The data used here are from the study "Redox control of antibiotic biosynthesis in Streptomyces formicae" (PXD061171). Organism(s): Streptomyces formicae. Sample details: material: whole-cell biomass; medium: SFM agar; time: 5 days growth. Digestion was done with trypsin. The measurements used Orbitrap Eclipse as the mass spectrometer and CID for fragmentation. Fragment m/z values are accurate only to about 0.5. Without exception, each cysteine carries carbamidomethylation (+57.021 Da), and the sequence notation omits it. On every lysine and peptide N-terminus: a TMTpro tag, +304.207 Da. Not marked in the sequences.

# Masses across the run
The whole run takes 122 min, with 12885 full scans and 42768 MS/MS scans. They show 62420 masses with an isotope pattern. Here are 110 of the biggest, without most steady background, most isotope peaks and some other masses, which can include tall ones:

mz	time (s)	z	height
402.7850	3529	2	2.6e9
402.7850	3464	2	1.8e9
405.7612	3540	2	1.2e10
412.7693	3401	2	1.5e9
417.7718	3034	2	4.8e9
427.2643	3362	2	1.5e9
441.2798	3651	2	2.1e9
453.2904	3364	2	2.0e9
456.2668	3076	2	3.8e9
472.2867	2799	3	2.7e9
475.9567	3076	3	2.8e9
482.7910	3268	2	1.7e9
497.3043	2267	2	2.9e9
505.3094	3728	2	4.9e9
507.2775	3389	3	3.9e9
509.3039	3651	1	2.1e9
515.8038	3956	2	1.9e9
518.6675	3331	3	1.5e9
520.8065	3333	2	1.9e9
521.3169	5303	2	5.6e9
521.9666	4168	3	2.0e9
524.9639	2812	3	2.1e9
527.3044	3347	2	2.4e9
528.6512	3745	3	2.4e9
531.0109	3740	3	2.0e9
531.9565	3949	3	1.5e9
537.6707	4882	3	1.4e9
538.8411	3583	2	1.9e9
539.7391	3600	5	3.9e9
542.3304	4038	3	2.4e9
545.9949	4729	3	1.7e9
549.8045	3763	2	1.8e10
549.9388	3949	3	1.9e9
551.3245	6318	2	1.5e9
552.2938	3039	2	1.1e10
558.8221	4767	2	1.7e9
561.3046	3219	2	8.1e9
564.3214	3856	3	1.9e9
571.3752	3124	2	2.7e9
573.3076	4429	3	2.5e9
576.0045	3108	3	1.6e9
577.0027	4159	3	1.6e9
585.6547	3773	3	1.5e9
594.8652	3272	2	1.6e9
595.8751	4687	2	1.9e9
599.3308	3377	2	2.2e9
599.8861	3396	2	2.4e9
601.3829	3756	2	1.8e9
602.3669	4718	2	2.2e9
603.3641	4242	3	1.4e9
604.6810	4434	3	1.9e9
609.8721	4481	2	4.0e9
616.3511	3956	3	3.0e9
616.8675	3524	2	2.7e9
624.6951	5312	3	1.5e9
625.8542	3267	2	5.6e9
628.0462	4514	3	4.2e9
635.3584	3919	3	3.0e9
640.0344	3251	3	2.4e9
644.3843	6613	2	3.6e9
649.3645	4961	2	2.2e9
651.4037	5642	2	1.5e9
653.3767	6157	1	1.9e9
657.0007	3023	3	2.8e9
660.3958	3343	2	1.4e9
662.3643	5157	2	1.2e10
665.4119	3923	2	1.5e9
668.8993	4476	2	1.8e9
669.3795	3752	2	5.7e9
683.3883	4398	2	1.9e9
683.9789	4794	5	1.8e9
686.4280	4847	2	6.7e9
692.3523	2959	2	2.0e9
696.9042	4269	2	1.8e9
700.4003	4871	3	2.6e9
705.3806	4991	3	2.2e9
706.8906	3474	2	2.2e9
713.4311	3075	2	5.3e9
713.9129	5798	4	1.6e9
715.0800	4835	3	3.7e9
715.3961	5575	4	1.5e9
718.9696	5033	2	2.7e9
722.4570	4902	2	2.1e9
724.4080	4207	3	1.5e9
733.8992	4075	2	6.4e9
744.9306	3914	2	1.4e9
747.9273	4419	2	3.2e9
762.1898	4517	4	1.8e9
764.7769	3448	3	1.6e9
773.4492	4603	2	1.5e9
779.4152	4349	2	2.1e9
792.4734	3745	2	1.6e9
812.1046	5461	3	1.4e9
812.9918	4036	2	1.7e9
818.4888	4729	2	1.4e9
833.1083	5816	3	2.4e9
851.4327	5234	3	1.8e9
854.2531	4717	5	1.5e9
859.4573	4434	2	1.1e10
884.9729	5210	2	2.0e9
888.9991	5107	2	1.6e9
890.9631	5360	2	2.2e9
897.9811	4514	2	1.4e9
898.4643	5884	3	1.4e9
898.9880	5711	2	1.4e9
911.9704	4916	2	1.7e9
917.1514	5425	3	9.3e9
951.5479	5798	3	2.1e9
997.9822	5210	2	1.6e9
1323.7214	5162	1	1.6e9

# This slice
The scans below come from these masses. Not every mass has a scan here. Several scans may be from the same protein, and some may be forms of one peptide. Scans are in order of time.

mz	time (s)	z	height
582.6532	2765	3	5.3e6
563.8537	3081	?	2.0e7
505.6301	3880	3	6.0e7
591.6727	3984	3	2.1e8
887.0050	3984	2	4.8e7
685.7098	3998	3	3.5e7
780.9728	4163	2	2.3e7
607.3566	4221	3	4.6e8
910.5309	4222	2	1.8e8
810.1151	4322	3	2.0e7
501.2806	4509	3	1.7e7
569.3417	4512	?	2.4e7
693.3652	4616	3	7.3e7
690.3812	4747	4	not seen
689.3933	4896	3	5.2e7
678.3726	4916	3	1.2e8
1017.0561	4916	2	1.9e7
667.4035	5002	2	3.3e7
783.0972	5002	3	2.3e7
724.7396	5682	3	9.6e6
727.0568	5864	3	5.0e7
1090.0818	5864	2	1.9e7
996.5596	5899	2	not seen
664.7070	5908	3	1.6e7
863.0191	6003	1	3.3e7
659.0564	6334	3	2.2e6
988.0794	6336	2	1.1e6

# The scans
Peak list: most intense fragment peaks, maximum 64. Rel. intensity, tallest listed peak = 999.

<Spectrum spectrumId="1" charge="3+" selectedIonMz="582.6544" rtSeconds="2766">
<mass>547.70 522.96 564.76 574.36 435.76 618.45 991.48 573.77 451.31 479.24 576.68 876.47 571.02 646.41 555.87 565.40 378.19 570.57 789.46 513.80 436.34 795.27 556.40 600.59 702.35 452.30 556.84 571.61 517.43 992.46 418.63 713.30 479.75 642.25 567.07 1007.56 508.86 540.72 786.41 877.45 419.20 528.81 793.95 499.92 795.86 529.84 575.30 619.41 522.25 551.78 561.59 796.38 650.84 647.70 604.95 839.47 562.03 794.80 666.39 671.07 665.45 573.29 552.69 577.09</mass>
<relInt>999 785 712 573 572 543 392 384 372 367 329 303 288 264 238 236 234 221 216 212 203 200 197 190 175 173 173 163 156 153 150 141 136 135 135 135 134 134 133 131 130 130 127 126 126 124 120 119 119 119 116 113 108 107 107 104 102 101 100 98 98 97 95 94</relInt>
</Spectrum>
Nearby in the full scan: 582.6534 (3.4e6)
Proposed sequence: LTVHDSSQGATAVR
Chance of being right: 99%
Alternatives: n/a
Source protein: Periplasmic aromatic aldehyde oxidoreductase, molybdenum binding subunit YagR (KY5_0199, A0A291Q138)
Identified fragments: 435.76 is b5(2+), 479.24 is b6(2+), 517.43 is y5, 522.96 is b7(2+), 564.76 is y11(2+), 574.36 is y6, 575.30 is y6 isotope, 576.68 is p-H2O(3+), 618.45 is b3, 619.41 is b3 isotope, 650.84 is b10(2+), 702.35 is y7, 786.41 is b13(2+), 789.46 is y8, 876.47 is y9, 877.45 is y9 isotope, 991.48 is y10, 992.46 is y10 isotope

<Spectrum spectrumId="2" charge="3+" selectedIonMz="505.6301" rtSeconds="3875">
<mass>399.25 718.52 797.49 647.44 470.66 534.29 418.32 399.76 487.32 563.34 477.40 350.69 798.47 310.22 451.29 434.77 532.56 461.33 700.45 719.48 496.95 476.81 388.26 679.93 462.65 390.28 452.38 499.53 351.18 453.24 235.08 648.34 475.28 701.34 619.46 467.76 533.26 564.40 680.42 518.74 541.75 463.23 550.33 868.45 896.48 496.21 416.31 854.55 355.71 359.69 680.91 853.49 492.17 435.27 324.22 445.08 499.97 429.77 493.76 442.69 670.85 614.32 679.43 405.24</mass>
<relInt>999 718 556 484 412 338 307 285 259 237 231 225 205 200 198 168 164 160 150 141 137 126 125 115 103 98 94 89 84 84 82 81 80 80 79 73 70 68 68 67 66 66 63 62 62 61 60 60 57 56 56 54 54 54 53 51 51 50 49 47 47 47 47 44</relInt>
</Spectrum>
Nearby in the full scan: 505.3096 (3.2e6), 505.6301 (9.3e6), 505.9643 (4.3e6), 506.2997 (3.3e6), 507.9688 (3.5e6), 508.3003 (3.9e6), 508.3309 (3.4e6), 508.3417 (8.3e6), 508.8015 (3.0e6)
Proposed sequence: TAGIAPHFQLR
Chance of being right: 99%
Alternatives: n/a
Source protein: Phenylacetate-coenzyme A ligase (KY5_7674c, A0A291QMB5)
Identified fragments: 350.69 is y5(2+), 416.31 is y3, 434.77 is y7(2+), 476.81 is b7(2+), 534.29 is b3, 550.33 is b8(2+), 563.34 is y4, 564.40 is y4 isotope, 614.32 is b9(2+), 619.46 is a4, 647.44 is b4, 648.34 is b4 isotope, 670.85 is b10(2+), 700.45 is y5, 701.34 is y5 isotope, 718.52 is b5, 719.48 is b5 isotope, 797.49 is y6, 798.47 is y6 isotope, 868.45 is y7

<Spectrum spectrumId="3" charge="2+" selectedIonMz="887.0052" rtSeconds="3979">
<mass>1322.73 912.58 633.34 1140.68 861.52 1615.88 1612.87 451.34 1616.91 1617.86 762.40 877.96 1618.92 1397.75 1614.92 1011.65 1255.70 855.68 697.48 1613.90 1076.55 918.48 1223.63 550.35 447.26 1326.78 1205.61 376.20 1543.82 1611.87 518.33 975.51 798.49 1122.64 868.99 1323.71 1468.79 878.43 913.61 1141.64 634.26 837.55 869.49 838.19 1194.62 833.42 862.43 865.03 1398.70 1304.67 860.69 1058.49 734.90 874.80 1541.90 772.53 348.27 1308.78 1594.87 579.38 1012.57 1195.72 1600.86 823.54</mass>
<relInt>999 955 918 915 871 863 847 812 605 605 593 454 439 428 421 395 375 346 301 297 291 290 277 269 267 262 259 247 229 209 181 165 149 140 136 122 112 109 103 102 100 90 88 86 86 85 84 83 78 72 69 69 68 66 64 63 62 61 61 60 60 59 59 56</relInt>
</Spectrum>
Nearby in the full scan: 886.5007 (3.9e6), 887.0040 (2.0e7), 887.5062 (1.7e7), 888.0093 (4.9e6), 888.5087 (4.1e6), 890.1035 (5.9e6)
Proposed sequence: AAADEVGGTFVK
Chance of being right: 99%
Alternatives: n/a
Source protein: Short-chain dehydrogenase/reductase in hypothetical Actinobacterial gene cluster (KY5_1406c, A0A291Q4N2)
Identified fragments: 348.27 is a1, 376.20 is b1, 447.26 is b2, 451.34 is y1, 518.33 is b3, 550.35 is y2, 633.34 is b4, 634.26 is b4 isotope, 697.48 is y3, 762.40 is b5, 798.49 is y4, 837.55 is y5-H2O, 855.68 is y5, 861.52 is b6, 862.43 is b6 isotope, 877.96 is p-H2O(2+), 912.58 is y6, 913.61 is y6 isotope, 918.48 is b7, 975.51 is b8, 1011.65 is y7, 1012.57 is y7 isotope, 1058.49 is b9-H2O, 1076.55 is b9, 1122.64 is y8-H2O, 1140.68 is y8, 1141.64 is y8 isotope, 1205.61 is b10-H2O, 1223.63 is b10, 1255.70 is y9, 1304.67 is b11-H2O, 1308.78 is y10-H2O, 1322.73 is b11, 1323.71 is b11 isotope, 1326.78 is y10, 1397.75 is y11, 1398.70 is y11 isotope

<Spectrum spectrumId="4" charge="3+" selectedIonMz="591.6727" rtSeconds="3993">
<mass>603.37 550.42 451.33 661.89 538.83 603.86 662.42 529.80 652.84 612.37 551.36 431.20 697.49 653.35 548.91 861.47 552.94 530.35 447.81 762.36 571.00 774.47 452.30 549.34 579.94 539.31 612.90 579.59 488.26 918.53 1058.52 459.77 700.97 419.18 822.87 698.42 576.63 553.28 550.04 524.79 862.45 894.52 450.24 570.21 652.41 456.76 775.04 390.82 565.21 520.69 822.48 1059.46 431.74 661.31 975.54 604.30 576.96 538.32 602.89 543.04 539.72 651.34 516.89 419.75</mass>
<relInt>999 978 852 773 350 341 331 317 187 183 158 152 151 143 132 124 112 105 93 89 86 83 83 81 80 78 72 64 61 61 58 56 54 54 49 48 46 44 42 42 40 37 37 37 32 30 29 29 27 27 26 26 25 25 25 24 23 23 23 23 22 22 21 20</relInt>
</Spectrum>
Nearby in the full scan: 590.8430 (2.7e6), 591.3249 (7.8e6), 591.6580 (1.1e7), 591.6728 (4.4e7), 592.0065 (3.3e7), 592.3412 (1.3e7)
The same neutral mass as scan 3, at another charge and at about the same time. Shared peaks include scan 3's b5, b6, b7, b8, y1, y2 and y3.
Proposed sequence: AAADEVGGTFVK
Chance of being right: 99%
Alternatives: n/a
Source protein: Short-chain dehydrogenase/reductase in hypothetical Actinobacterial gene cluster (KY5_1406c, A0A291Q4N2)
Identified fragments: 431.20 is b6(2+), 447.81 is y6-H2O(2+), 451.33 is y1, 452.30 is y1 isotope, 456.76 is y6(2+), 459.77 is b7(2+), 488.26 is b8(2+), 529.80 is b9-H2O(2+), 538.83 is b9(2+), 550.42 is y2, 551.36 is y2 isotope, 571.00 is y8(2+), 603.37 is b10-H2O(2+), 612.37 is b10(2+), 652.84 is b11-H2O(2+), 661.89 is b11(2+), 697.49 is y3, 698.42 is y3 isotope, 762.36 is b5, 861.47 is b6, 862.45 is b6 isotope, 918.53 is b7, 975.54 is b8, 1058.52 is b9-H2O, 1059.46 is b9-H2O isotope

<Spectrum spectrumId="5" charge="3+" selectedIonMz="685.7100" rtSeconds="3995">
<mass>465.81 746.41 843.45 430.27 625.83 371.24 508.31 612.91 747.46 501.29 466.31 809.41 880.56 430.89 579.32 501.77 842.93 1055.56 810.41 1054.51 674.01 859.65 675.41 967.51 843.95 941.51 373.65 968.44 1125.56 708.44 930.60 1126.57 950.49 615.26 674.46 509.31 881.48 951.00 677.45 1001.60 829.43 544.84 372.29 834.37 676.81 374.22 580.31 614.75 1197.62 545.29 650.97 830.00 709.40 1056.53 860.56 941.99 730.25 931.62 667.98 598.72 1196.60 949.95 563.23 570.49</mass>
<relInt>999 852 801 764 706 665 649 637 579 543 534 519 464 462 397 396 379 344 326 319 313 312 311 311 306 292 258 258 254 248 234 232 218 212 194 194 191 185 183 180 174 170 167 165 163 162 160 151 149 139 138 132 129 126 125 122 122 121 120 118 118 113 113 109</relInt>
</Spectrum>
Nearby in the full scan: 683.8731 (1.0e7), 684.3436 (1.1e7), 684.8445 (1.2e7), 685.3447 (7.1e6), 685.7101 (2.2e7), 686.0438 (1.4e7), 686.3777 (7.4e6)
Proposed sequence: LAADALAASSATEAHPVR
Chance of being right: 99%
Alternatives: n/a
Source protein: Glutamate synthase [NADPH] large chain (KY5_2001c, A0A291Q5M9)
Identified fragments: 371.24 is y3, 372.29 is y3 isotope, 508.31 is y4, 509.31 is y4 isotope, 544.84 is b9(2+), 563.23 is y11(2+), 579.32 is y5, 580.31 is y5 isotope, 598.72 is y12(2+), 674.46 is b12(2+), 675.41 is b4, 708.44 is y6, 709.40 is y6 isotope, 746.41 is b5, 809.41 is y7, 810.41 is y7 isotope, 842.93 is b15(2+), 859.65 is b6, 860.56 is b6 isotope, 880.56 is y8, 881.48 is y8 isotope, 930.60 is b7, 931.62 is b7 isotope, 950.49 is y9-NH3, 967.51 is y9, 1001.60 is b8, 1054.51 is y10, 1125.56 is y11, 1196.60 is y12

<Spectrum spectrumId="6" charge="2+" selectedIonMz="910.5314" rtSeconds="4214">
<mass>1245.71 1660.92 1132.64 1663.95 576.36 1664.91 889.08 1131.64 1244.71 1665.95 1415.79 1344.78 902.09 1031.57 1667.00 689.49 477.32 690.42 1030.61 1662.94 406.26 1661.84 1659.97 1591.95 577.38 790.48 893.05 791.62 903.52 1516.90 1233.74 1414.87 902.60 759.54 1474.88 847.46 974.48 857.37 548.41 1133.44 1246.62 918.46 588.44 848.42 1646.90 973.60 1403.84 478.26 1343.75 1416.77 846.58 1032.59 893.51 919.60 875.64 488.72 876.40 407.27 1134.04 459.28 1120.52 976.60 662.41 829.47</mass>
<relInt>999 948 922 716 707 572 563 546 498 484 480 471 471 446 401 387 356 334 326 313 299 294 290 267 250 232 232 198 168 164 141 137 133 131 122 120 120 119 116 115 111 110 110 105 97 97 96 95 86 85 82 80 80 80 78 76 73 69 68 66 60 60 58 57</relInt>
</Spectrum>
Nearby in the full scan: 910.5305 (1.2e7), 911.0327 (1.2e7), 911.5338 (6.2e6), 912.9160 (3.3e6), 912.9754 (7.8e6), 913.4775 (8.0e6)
Proposed sequence: TAVITGAGSGIGLATAR
Chance of being right: 99%
Alternatives: n/a
Source protein: Short-chain dehydrogenase/reductase in hypothetical Actinobacterial gene cluster (KY5_1406c, A0A291Q4N2)
Identified fragments: 406.26 is b1, 407.27 is b1 isotope, 459.28 is b2-H2O, 477.32 is b2, 478.26 is b2 isotope, 548.41 is a3, 576.36 is b3, 577.38 is b3 isotope, 588.44 is y6, 689.49 is b4, 790.48 is b5, 829.47 is b6-H2O, 847.46 is b6, 902.60 is y10, 918.46 is b7, 919.60 is b7 isotope, 973.60 is y11, 1030.61 is y12, 1131.64 is y13, 1244.71 is y14, 1343.75 is y15, 1414.87 is y16

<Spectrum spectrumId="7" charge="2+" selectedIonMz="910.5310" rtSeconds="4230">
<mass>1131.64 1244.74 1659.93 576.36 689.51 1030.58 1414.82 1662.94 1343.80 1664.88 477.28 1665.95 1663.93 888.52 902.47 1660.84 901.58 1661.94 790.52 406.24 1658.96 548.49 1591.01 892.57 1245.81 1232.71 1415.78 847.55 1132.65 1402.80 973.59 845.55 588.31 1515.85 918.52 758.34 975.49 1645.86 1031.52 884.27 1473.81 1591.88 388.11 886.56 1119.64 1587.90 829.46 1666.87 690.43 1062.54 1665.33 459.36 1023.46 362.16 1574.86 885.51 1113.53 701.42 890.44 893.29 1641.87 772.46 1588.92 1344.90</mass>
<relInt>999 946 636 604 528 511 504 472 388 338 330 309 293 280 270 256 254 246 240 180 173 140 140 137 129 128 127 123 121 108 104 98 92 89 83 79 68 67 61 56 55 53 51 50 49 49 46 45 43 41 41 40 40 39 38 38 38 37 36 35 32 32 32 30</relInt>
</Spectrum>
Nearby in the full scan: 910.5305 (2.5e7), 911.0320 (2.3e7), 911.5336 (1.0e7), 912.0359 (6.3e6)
Same precursor as scan 6 and at about the same time. The peaks in common include that scan's y6, y10, y11, y12, y13, y14, y15 and y16.
Proposed sequence: TAVITGAGSGIGLATAR
Chance of being right: 99%
Alternatives: n/a
Source protein: Short-chain dehydrogenase/reductase in hypothetical Actinobacterial gene cluster (KY5_1406c, A0A291Q4N2)
Identified fragments: 406.24 is b1, 459.36 is b2-H2O, 477.28 is b2, 548.49 is a3, 576.36 is b3, 588.31 is y6, 689.51 is b4, 690.43 is b4 isotope, 701.42 is y7, 758.34 is y8, 772.46 is b5-H2O, 790.52 is b5, 829.46 is b6-H2O, 845.55 is y9, 847.55 is b6, 890.44 is a7, 901.58 is p-H2O(2+), 902.47 is y10, 918.52 is b7, 973.59 is y11, 975.49 is b8, 1030.58 is y12, 1031.52 is y12 isotope, 1062.54 is b9, 1113.53 is y13-H2O, 1119.64 is b10, 1131.64 is y13, 1132.65 is y13 isotope, 1232.71 is b11, 1244.74 is y14, 1245.81 is y14 isotope, 1343.80 is y15, 1344.90 is y15 isotope, 1402.80 is b13, 1414.82 is y16, 1415.78 is y16 isotope, 1473.81 is b14, 1574.86 is b15, 1645.86 is b16

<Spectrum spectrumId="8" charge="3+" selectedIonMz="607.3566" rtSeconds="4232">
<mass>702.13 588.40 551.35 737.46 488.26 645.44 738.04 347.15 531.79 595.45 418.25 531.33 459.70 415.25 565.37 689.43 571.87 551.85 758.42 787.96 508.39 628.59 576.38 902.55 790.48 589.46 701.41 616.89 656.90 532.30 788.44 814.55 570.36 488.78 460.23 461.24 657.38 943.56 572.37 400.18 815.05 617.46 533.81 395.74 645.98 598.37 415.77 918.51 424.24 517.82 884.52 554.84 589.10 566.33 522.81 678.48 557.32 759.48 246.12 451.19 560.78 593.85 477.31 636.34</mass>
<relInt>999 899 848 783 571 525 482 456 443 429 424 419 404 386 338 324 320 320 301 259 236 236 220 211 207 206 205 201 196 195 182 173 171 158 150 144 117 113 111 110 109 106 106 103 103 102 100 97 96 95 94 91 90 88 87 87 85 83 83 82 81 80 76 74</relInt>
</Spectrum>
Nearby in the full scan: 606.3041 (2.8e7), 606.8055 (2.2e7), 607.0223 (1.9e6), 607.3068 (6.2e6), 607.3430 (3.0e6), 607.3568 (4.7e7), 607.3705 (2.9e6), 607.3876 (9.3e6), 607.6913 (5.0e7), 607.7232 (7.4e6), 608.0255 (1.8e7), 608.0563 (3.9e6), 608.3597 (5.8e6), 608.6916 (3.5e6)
Same neutral mass as scan 6, at another charge and at about the same time. Recurring here: scan 6's b2, b3, b4, b5, b7, y6 and y10.
Proposed sequence: TAVITGAGSGIGLATAR
Chance of being right: 99%
Alternatives: n/a
Source protein: Short-chain dehydrogenase/reductase in hypothetical Actinobacterial gene cluster (KY5_1406c, A0A291Q4N2)
Identified fragments: 246.12 is y2, 347.15 is y3, 418.25 is y4, 477.31 is b2, 488.26 is b8(2+), 522.81 is b9-H2O(2+), 531.33 is y5, 531.79 is b9(2+), 551.35 is b10-H2O(2+), 560.78 is b10(2+), 570.36 is y6-H2O, 576.38 is b3, 588.40 is y6, 616.89 is b11(2+), 636.34 is b12-H2O(2+), 645.44 is b12(2+), 689.43 is b4, 701.41 is y7, 702.13 is b13(2+), 737.46 is b14(2+), 758.42 is y8, 759.48 is y8 isotope, 787.96 is b15(2+), 790.48 is b5, 902.55 is y10, 918.51 is b7

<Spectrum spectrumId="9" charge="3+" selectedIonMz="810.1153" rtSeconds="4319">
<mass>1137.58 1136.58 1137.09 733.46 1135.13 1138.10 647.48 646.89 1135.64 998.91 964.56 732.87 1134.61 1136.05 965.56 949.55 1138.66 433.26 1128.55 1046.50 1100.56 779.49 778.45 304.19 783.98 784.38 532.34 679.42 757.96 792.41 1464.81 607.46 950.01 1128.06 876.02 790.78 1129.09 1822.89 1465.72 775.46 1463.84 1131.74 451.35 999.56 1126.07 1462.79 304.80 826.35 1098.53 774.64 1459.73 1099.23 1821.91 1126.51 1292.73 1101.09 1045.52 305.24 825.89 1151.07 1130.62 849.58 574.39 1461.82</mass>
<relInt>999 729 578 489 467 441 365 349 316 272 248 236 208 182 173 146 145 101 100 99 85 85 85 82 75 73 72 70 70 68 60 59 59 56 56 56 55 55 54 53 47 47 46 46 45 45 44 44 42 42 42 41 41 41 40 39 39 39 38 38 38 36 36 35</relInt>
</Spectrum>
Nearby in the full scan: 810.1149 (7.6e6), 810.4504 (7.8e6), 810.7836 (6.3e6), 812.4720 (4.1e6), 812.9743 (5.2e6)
Proposed sequence: QVFVADGDSAGLELDRK
Chance of being right: 99%
Alternatives: n/a
Source protein: Glutamate synthase [NADPH] large chain (KY5_2001c, A0A291Q5M9)
Identified fragments: 304.19 is y2(2+), 433.26 is b1, 451.35 is y1, 532.34 is b2, 607.46 is y2, 646.89 is y9(2+), 679.42 is b3, 732.87 is y11(2+) or b12(2+), 778.45 is b4, 825.89 is y13(2+), 849.58 is b5, 964.56 is y5 or b6, 998.91 is y16(2+), 1134.61 is y7, 1136.58 is b8, 1292.73 is y9, 1821.91 is b15, 1822.89 is b15 isotope

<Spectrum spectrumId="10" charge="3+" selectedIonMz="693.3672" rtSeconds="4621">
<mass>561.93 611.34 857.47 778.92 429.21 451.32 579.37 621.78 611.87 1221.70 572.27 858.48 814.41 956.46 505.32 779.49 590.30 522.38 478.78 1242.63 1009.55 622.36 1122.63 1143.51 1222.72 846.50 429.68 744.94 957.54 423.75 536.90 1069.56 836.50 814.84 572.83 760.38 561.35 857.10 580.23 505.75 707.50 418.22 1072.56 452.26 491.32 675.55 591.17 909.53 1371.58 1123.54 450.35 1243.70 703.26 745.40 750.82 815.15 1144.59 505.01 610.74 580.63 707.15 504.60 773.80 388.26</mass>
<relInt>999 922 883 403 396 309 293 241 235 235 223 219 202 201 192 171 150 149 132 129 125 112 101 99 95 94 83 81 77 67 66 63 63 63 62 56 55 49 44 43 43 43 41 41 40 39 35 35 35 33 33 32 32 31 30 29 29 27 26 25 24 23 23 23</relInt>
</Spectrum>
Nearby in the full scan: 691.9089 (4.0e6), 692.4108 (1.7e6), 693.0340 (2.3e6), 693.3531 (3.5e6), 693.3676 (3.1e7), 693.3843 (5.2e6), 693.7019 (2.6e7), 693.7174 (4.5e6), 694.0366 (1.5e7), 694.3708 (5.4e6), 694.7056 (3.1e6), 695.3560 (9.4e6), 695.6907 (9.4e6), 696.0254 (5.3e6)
Proposed sequence: LNEQGYIVPGLGDAGDR
Chance of being right: 99%
Alternatives: n/a
Source protein: Uracil phosphoribosyltransferase (upp, A0A291QB59)
Identified fragments: 429.21 is y9(2+), 478.78 is y10(2+), 505.32 is b6(2+), 561.93 is b7(2+), 572.27 is y6-H2O, 590.30 is y6, 591.17 is y6 isotope, 611.34 is b8(2+), 703.26 is y7, 744.94 is b11(2+), 760.38 is y8, 846.50 is b5, 857.47 is y9, 858.48 is y9 isotope, 956.46 is y10, 957.54 is y10 isotope, 1009.55 is b6, 1069.56 is y11, 1122.63 is b7, 1123.54 is b7 isotope, 1221.70 is b8, 1222.72 is b8 isotope

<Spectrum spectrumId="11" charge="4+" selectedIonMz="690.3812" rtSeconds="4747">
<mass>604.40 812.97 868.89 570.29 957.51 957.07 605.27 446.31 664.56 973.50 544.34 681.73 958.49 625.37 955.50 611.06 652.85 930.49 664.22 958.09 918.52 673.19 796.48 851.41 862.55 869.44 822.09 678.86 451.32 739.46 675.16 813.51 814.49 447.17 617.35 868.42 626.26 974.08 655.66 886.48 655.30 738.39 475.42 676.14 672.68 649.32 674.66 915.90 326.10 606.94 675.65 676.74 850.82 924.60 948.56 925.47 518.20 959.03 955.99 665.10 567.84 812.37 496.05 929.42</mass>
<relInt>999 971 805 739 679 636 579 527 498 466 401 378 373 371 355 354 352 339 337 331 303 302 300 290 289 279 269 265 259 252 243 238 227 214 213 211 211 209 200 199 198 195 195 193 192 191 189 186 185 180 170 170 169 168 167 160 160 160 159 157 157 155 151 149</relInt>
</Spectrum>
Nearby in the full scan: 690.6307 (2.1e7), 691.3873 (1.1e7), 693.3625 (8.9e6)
Proposed sequence: AVEPLDETDKQWLHDVVR
Chance of being right: 99%
Alternatives: n/a
Source protein: Glutamate synthase [NADPH] large chain (KY5_2001c, A0A291Q5M9)
Identified fragments: 475.42 is b2, 604.40 is b3, 611.06 is y12(3+), 625.37 is y5, 738.39 is y6, 796.48 is b15(3+) or b5-H2O, 924.60 is y7, 929.42 is b6, 973.50 is y13(2+)

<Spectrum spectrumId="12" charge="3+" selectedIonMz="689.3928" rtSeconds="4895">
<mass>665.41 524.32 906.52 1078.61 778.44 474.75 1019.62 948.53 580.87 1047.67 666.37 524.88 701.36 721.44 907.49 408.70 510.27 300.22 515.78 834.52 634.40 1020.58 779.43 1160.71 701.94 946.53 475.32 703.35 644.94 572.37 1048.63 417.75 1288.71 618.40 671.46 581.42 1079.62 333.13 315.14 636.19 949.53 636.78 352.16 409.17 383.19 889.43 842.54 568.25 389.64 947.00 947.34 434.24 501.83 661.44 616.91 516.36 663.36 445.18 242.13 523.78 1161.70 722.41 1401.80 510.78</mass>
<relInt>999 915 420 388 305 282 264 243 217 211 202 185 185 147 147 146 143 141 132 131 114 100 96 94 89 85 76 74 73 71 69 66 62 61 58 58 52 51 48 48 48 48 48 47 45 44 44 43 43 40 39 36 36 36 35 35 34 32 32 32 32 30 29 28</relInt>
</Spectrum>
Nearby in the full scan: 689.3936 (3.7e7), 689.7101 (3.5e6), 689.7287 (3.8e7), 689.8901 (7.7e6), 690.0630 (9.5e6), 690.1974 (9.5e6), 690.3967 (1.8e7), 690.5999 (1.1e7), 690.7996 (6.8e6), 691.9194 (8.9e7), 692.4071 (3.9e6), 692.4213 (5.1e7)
Proposed sequence: ESLSLNVLQLPNAAHR
Chance of being right: 99%
Alternatives: n/a
Source protein: DNA 3'-5' helicase (KY5_5947c, A0A291QHP7)
Identified fragments: 383.19 is y3, 434.24 is b1, 474.75 is b6(2+), 510.27 is y9(2+), 524.32 is b7(2+), 568.25 is y5, 580.87 is b8(2+), 616.91 is y11(2+), 634.40 is b3, 644.94 is b9(2+), 665.41 is y6, 666.37 is y6 isotope, 701.36 is b10(2+), 703.35 is b4-H2O, 721.44 is b4, 722.41 is b4 isotope, 778.44 is y7, 779.43 is y7 isotope, 834.52 is b5, 842.54 is b13(2+), 906.52 is y8, 907.49 is y8 isotope, 946.53 is b15(2+), 948.53 is b6, 949.53 is b6 isotope, 1019.62 is y9, 1020.58 is y9 isotope, 1047.67 is b7, 1048.63 is b7 isotope, 1160.71 is b8, 1161.70 is b8 isotope, 1288.71 is b9, 1401.80 is b10

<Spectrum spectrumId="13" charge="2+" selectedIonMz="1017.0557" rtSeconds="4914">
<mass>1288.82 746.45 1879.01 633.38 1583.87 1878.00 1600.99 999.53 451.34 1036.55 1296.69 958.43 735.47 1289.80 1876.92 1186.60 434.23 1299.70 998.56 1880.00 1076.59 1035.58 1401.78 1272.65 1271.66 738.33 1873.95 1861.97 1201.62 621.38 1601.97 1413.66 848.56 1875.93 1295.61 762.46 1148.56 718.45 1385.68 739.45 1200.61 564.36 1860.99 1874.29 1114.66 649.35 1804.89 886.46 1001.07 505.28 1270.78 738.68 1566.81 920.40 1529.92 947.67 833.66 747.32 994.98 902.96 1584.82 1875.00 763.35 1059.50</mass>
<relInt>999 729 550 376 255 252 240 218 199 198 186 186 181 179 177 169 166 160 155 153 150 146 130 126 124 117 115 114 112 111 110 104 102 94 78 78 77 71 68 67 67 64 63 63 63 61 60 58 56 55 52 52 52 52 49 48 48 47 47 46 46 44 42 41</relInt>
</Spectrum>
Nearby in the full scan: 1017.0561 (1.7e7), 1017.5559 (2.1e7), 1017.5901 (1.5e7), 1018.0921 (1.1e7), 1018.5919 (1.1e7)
Proposed sequence: ESQLASDLFGTEK
Chance of being right: 90%
Alternatives: n/a
Source protein: Glutamate synthase [NADPH] large chain (KY5_2001c, A0A291Q5M9)
Identified fragments: 434.23 is b1, 451.34 is y1, 621.38 is a3, 649.35 is b3, 738.33 is y4, 762.46 is b4, 763.35 is b4 isotope, 920.40 is b6, 998.56 is y6, 1035.58 is b7, 1148.56 is b8, 1200.61 is y8, 1271.66 is y9, 1295.61 is b9

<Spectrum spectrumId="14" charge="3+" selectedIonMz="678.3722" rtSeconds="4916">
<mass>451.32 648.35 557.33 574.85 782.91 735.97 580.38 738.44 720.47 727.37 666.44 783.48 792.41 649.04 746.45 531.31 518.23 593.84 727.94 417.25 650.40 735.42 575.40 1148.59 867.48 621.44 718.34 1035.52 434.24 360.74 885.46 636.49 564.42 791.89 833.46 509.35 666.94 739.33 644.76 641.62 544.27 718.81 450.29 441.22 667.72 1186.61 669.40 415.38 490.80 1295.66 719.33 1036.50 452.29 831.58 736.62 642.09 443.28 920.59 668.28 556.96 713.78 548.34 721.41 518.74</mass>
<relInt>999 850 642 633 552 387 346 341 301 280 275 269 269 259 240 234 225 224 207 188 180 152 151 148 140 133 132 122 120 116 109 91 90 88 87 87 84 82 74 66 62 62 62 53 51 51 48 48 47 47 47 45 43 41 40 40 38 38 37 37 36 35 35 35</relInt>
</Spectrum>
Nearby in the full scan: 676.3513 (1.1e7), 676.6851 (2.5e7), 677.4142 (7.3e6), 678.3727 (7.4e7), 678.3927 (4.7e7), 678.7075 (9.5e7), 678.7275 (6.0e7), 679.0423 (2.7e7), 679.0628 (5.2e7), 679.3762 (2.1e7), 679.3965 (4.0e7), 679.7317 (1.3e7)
The same neutral mass as scan 13, at another charge and at about the same time. The peaks in common include scan 13's b1, b6, b7, b8, b9, y1 and y4.
Proposed sequence: ESQLASDLFGTEK
Chance of being right: 99%
Alternatives: n/a
Source protein: Glutamate synthase [NADPH] large chain (KY5_2001c, A0A291Q5M9)
Identified fragments: 417.25 is b5(2+), 434.24 is b1, 443.28 is y5(2+), 451.32 is y1, 452.29 is y1 isotope, 490.80 is y6-H2O(2+), 509.35 is b7-H2O(2+), 518.23 is b7(2+), 548.34 is y7-H2O(2+), 557.33 is y7(2+), 574.85 is b8(2+), 580.38 is y2, 621.44 is a3, 636.49 is y9(2+), 648.35 is b9(2+), 718.34 is b11-H2O(2+), 720.47 is y4-H2O, 727.37 is b11(2+), 738.44 is y4, 739.33 is y4 isotope, 782.91 is b12-H2O(2+), 833.46 is b5, 867.48 is y5-H2O, 885.46 is y5, 920.59 is b6, 1035.52 is b7, 1036.50 is b7 isotope, 1148.59 is b8, 1295.66 is b9

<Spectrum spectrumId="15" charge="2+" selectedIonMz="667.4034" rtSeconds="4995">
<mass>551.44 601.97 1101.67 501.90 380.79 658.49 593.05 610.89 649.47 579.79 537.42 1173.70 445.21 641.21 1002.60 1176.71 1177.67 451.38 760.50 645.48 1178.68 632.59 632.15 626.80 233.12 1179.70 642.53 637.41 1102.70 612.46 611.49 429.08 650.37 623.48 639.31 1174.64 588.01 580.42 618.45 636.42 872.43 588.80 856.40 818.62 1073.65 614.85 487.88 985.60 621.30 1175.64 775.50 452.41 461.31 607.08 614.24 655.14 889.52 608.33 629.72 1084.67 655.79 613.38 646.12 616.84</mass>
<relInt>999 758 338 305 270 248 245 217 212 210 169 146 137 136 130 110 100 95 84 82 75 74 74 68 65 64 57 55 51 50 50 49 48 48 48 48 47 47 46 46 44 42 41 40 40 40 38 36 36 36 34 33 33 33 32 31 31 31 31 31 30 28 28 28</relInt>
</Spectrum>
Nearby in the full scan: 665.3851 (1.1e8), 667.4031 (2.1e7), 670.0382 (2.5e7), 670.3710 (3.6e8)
Proposed sequence: RLADELVTL
Chance of being right: 98%
Alternatives: n/a
Source protein: Uracil phosphoribosyltransferase (upp, A0A291QB59)
Identified fragments: 233.12 is y2, 380.79 is b4(2+), 445.21 is y4 or b5(2+), 461.31 is b1, 501.90 is b6(2+), 551.44 is b7(2+), 593.05 is b8-H2O(2+), 601.97 is b8(2+), 645.48 is b3, 658.49 is p-H2O(2+), 760.50 is b4 or y7, 872.43 is b5-NH3, 889.52 is b5, 985.60 is b6-NH3, 1002.60 is b6, 1073.65 is a7, 1084.67 is b7-NH3, 1101.67 is b7, 1102.70 is b7 isotope

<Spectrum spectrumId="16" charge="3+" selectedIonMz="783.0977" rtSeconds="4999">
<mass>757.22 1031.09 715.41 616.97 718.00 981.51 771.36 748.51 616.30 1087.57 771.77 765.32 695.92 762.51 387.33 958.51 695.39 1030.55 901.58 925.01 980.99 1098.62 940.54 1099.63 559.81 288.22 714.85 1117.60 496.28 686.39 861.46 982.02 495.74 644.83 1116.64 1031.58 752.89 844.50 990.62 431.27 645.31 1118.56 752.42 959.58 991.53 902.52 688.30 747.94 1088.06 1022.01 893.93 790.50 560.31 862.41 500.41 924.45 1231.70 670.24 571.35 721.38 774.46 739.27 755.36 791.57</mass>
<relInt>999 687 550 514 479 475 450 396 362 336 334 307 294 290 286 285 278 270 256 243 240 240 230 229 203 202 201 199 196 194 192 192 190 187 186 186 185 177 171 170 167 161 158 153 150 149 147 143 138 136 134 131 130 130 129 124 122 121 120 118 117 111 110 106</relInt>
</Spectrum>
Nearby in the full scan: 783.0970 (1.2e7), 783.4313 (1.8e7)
Proposed sequence: VTADVAEQLGTGGGTDALVLR
Chance of being right: 99%
Alternatives: n/a
Source protein: DNA 3'-5' helicase (KY5_5947c, A0A291QHP7)
Identified fragments: 288.22 is y2, 387.33 is y3, 500.41 is y4, 571.35 is y5, 644.83 is b10(2+), 686.39 is y6, 695.39 is b11(2+), 752.42 is b13(2+), 790.50 is b5, 844.50 is y8, 861.46 is b6, 862.41 is b6 isotope, 901.58 is y9, 902.52 is y9 isotope, 924.45 is b17(2+), 958.51 is y10, 959.58 is y10 isotope, 980.99 is b18(2+), 990.62 is b7, 1030.55 is b19(2+), 1087.57 is b20(2+), 1116.64 is y12, 1231.70 is b9

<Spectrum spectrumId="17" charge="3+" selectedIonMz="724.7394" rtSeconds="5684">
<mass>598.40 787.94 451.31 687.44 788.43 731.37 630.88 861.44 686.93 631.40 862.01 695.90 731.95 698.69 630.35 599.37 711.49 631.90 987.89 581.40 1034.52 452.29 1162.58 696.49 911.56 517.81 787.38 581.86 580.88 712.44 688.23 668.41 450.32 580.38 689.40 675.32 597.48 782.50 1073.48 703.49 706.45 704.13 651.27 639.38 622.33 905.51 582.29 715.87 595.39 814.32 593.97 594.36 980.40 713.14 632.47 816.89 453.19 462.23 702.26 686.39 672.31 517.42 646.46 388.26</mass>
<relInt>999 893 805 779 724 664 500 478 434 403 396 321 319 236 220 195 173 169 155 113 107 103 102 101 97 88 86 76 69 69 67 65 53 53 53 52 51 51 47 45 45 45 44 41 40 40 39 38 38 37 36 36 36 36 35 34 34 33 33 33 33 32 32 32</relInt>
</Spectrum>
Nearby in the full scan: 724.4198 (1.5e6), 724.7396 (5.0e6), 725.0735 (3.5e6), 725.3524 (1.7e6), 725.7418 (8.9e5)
Proposed sequence: VDVTDAEQVEALFK
Chance of being right: 99%
Alternatives: n/a
Source protein: Short-chain dehydrogenase/reductase in hypothetical Actinobacterial gene cluster (KY5_1406c, A0A291Q4N2)
Identified fragments: 451.31 is y1, 452.29 is y1 isotope, 517.81 is b7(2+), 580.38 is y2-H2O, 581.40 is y2-NH3, 581.86 is b8(2+), 598.40 is y2, 599.37 is y2 isotope, 631.40 is b9(2+), 686.93 is b10-H2O(2+), 695.90 is b10(2+), 711.49 is y3, 712.44 is y3 isotope, 731.37 is b11(2+), 782.50 is y4, 787.94 is b12(2+), 861.44 is b13(2+), 905.51 is b6, 911.56 is y5, 1034.52 is b7, 1162.58 is b8

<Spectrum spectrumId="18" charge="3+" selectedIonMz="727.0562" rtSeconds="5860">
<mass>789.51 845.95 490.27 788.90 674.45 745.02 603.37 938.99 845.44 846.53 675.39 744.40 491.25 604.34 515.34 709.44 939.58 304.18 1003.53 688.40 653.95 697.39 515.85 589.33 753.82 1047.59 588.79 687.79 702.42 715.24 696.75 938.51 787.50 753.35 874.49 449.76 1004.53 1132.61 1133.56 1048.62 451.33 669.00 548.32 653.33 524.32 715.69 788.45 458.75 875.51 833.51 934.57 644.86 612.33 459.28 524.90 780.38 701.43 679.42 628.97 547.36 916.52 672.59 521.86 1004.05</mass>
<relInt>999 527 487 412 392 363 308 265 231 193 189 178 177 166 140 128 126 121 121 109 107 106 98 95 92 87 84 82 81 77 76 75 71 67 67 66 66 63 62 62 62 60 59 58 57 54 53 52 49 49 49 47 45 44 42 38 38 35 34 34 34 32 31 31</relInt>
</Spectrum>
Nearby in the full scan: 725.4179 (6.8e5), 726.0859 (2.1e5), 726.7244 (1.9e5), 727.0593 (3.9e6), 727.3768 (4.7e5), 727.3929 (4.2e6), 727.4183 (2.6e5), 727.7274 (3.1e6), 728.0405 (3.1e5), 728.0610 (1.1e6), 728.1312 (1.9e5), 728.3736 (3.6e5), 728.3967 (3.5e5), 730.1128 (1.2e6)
Proposed sequence: LEAGGTTLEESLALWER
Chance of being right: 99%
Alternatives: n/a
Source protein: Exodeoxyribonuclease 7 small subunit (xseB, A0ABY3WHC3)
Identified fragments: 304.18 is y2, 490.27 is y3, 491.25 is y3 isotope, 515.34 is b8-H2O(2+), 524.32 is b8(2+), 547.36 is b2, 588.79 is b9(2+), 603.37 is y4, 653.33 is b10(2+), 674.45 is y5, 687.79 is b11-H2O(2+), 753.82 is b12(2+), 787.50 is y6, 788.90 is b13(2+), 833.51 is b6, 845.95 is b14(2+), 874.49 is y7, 916.52 is b7-H2O, 934.57 is b7, 938.99 is b15(2+), 1003.53 is y8, 1047.59 is b8, 1048.62 is b8 isotope, 1132.61 is y9

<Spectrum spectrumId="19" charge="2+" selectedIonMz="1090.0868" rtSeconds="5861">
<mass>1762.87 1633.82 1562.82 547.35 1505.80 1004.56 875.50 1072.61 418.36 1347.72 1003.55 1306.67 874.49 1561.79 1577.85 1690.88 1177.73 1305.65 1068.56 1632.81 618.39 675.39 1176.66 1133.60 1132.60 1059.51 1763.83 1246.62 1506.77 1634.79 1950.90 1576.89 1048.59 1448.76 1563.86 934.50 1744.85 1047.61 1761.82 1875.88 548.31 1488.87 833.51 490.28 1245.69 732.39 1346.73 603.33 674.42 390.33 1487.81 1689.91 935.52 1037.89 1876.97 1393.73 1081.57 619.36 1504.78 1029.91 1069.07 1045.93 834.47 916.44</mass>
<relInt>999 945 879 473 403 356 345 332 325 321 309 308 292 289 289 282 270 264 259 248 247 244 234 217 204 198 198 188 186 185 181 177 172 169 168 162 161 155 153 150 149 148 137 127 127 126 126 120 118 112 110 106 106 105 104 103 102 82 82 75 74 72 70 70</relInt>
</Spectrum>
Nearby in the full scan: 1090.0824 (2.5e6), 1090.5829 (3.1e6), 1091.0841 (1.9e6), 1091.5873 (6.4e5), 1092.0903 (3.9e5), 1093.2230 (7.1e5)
The same neutral mass as scan 18, at another charge and at about the same time. Shared peaks include that scan's b7, b8, y3, y4, y5, y7, y8 and y9.
Proposed sequence: LEAGGTTLEESLALWER
Chance of being right: 99%
Alternatives: n/a
Source protein: Exodeoxyribonuclease 7 small subunit (xseB, A0ABY3WHC3)
Identified fragments: 390.33 is a1, 418.36 is b1, 490.28 is y3, 547.35 is b2, 548.31 is b2 isotope, 603.33 is y4, 618.39 is b3, 619.36 is b3 isotope, 674.42 is y5, 675.39 is b4, 732.39 is b5, 833.51 is b6, 834.47 is b6 isotope, 874.49 is y7, 916.44 is b7-H2O, 934.50 is b7, 935.52 is b7 isotope, 1003.55 is y8, 1047.61 is b8, 1132.60 is y9, 1176.66 is b9, 1245.69 is y10, 1305.65 is b10, 1346.73 is y11, 1487.81 is b12-H2O, 1504.78 is y13, 1505.80 is b12, 1506.77 is b12 isotope, 1561.79 is y14, 1576.89 is b13, 1632.81 is y15, 1689.91 is b14, 1744.85 is y16-NH3, 1761.82 is y16, 1875.88 is b15, 1876.97 is b15 isotope

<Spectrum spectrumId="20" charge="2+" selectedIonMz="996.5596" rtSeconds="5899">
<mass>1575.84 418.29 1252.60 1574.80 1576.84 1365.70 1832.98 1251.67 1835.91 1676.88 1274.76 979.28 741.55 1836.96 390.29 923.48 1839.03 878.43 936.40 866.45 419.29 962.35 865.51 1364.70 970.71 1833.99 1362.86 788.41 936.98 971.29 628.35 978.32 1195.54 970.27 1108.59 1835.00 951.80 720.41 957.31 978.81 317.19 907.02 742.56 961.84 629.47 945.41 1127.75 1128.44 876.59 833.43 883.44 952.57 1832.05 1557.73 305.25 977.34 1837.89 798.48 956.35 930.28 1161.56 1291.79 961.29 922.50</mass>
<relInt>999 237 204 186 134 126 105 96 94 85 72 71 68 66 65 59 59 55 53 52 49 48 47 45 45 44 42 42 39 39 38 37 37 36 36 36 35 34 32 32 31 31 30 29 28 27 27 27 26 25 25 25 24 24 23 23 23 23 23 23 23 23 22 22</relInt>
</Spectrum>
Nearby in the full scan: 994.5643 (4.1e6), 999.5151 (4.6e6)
Proposed sequence: LPLLGSIEYAAGADAAR
Chance of being right: 90%
Alternatives: n/a
Source protein: DNA 3'-5' helicase (KY5_5947c, A0A291QHP7)
Identified fragments: 317.19 is y3, 390.29 is a1, 418.29 is b1, 419.29 is b1 isotope, 628.35 is b3, 741.55 is b4, 742.56 is b4 isotope, 798.48 is b5, 865.51 is y9, 970.71 is a7, 1127.75 is b8, 1251.67 is y13, 1364.70 is y14, 1557.73 is y16-NH3, 1574.80 is y16

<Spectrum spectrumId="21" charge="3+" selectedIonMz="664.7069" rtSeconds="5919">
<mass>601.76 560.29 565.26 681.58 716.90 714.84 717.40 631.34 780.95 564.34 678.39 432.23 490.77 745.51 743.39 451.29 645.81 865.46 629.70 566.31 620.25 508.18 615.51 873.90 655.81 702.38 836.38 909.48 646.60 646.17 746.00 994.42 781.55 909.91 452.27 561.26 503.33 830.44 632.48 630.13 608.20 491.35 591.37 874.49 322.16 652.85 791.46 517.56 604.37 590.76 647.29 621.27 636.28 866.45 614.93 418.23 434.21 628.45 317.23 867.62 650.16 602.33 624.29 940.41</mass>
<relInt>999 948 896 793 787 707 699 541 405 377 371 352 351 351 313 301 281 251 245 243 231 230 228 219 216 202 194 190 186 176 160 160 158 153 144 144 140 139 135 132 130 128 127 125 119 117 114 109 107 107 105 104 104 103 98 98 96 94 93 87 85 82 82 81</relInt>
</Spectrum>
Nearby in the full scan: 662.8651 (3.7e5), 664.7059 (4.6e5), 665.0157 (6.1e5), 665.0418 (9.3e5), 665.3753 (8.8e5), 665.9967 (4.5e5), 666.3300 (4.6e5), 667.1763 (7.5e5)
The same neutral mass as scan 20, in a different charge state and at about the same time. Recurring here: scan 20's b1, b3, y3 and y9.
Proposed sequence: LPLLGSIEYAAGADAAR
Chance of being right: 99%
Alternatives: n/a
Source protein: DNA 3'-5' helicase (KY5_5947c, A0A291QHP7)
Identified fragments: 317.23 is y3, 418.23 is b1, 432.23 is y4, 503.33 is y5, 560.29 is y6, 561.26 is y6 isotope, 564.34 is b8(2+), 628.45 is b3, 631.34 is y7, 632.48 is y7 isotope, 645.81 is b9(2+), 681.58 is b10(2+), 702.38 is y8, 716.90 is b11(2+), 745.51 is b12(2+), 780.95 is b13(2+), 865.46 is y9, 866.45 is y9 isotope, 873.90 is b15(2+), 909.48 is b16(2+), 994.42 is y10

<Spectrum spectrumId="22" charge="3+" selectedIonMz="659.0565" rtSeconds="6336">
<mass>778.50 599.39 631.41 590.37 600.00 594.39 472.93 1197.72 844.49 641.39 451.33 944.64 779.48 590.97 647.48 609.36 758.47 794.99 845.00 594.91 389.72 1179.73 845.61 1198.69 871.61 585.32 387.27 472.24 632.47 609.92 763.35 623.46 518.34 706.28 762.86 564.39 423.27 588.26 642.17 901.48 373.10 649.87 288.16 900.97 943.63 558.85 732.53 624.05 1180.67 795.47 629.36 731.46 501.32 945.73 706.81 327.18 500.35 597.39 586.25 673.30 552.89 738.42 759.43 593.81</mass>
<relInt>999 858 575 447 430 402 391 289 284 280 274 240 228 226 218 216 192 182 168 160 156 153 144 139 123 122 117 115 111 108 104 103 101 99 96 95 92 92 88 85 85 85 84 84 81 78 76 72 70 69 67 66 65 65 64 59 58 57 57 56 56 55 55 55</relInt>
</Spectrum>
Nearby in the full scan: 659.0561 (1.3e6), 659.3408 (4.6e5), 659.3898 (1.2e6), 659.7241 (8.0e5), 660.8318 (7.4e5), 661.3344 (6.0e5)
Proposed sequence: VNLFPTQIEEIVLR
Chance of being right: 99%
Alternatives: n/a
Source protein: Phenylacetate-coenzyme A ligase (KY5_7674c, A0A291QMB5)
Identified fragments: 288.16 is y2, 387.27 is y3, 501.32 is b2-NH3, 518.34 is b2, 552.89 is b7(2+), 590.37 is y10-H2O(2+), 599.39 is y10(2+), 609.36 is b8(2+), 629.36 is y5, 631.41 is b3, 632.47 is b3 isotope, 738.42 is b10(2+), 758.47 is y6, 759.43 is y6 isotope, 778.50 is b4, 779.48 is b4 isotope, 794.99 is b11(2+), 844.49 is b12(2+), 871.61 is y7, 900.97 is b13(2+), 1179.73 is y10-H2O, 1197.72 is y10, 1198.69 is y10 isotope

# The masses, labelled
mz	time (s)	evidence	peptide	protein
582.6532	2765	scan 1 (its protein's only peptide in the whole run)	LTVHDSSQGATAVR	Periplasmic aromatic aldehyde oxidoreductase, molybdenum binding subunit YagR (A0A291Q138) (rests on one peptide)
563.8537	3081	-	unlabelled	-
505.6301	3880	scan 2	TAGIAPHFQLR	Phenylacetate-coenzyme A ligase (A0A291QMB5)
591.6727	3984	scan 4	AAADEVGGTFVK	Short-chain dehydrogenase/reductase in hypothetical Actinobacterial gene cluster (A0A291Q4N2)
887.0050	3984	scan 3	AAADEVGGTFVK	Short-chain dehydrogenase/reductase in hypothetical Actinobacterial gene cluster (A0A291Q4N2)
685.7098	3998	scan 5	LAADALAASSATEAHPVR	Glutamate synthase [NADPH] large chain (A0A291Q5M9)
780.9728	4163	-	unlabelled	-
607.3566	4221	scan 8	TAVITGAGSGIGLATAR	Short-chain dehydrogenase/reductase in hypothetical Actinobacterial gene cluster (A0A291Q4N2)
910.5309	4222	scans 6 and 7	TAVITGAGSGIGLATAR	Short-chain dehydrogenase/reductase in hypothetical Actinobacterial gene cluster (A0A291Q4N2)
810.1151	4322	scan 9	QVFVADGDSAGLELDRK	Glutamate synthase [NADPH] large chain (A0A291Q5M9)
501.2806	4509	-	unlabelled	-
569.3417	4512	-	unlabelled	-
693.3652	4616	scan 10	LNEQGYIVPGLGDAGDR	upp
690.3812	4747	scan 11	AVEPLDETDKQWLHDVVR	Glutamate synthase [NADPH] large chain (A0A291Q5M9)
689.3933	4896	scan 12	ESLSLNVLQLPNAAHR	DNA 3'-5' helicase (A0A291QHP7)
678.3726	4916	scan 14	ESQLASDLFGTEK	Glutamate synthase [NADPH] large chain (A0A291Q5M9)
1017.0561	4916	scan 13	ESQLASDLFGTEK	Glutamate synthase [NADPH] large chain (A0A291Q5M9)
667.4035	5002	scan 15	RLADELVTL	upp
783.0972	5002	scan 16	VTADVAEQLGTGGGTDALVLR	DNA 3'-5' helicase (A0A291QHP7)
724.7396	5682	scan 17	VDVTDAEQVEALFK	Short-chain dehydrogenase/reductase in hypothetical Actinobacterial gene cluster (A0A291Q4N2)
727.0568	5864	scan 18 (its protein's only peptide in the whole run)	LEAGGTTLEESLALWER	xseB (rests on one peptide)
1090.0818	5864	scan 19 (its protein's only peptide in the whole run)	LEAGGTTLEESLALWER	xseB (rests on one peptide)
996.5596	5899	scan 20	LPLLGSIEYAAGADAAR	DNA 3'-5' helicase (A0A291QHP7)
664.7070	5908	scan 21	LPLLGSIEYAAGADAAR	DNA 3'-5' helicase (A0A291QHP7)
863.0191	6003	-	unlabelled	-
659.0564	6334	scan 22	VNLFPTQIEEIVLR	Phenylacetate-coenzyme A ligase (A0A291QMB5)
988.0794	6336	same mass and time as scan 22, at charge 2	VNLFPTQIEEIVLR	Phenylacetate-coenzyme A ligase (A0A291QMB5)

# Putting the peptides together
- Scans 2 and 22: 2 peptides of Phenylacetate-coenzyme A ligase (KY5_7674c, A0A291QMB5). These scans cover residues 337-361 of its 430 residues.
- Scans 3, 4, 6, 7, 8 and 17: 3 peptides of Short-chain dehydrogenase/reductase in hypothetical Actinobacterial gene cluster (KY5_1406c, A0A291Q4N2). These scans cover residues 13-29 and 50-75 of its 259 residues.
- Scans 5, 9, 11, 13 and 14: 4 peptides of Glutamate synthase [NADPH] large chain (KY5_2001c, A0A291Q5M9). These scans cover residues 155-171, 266-278, 1246-1263 and 1442-1459 of its 1523 residues.
- Scans 10 and 15: 2 peptides of Uracil phosphoribosyltransferase (upp, A0A291QB59). These scans cover residues 30-38 and 189-205 of its 211 residues.
- Scans 12, 16, 20 and 21: 3 peptides of DNA 3'-5' helicase (KY5_5947c, A0A291QHP7). These scans cover residues 206-226, 232-247 and 642-658 of its 729 residues.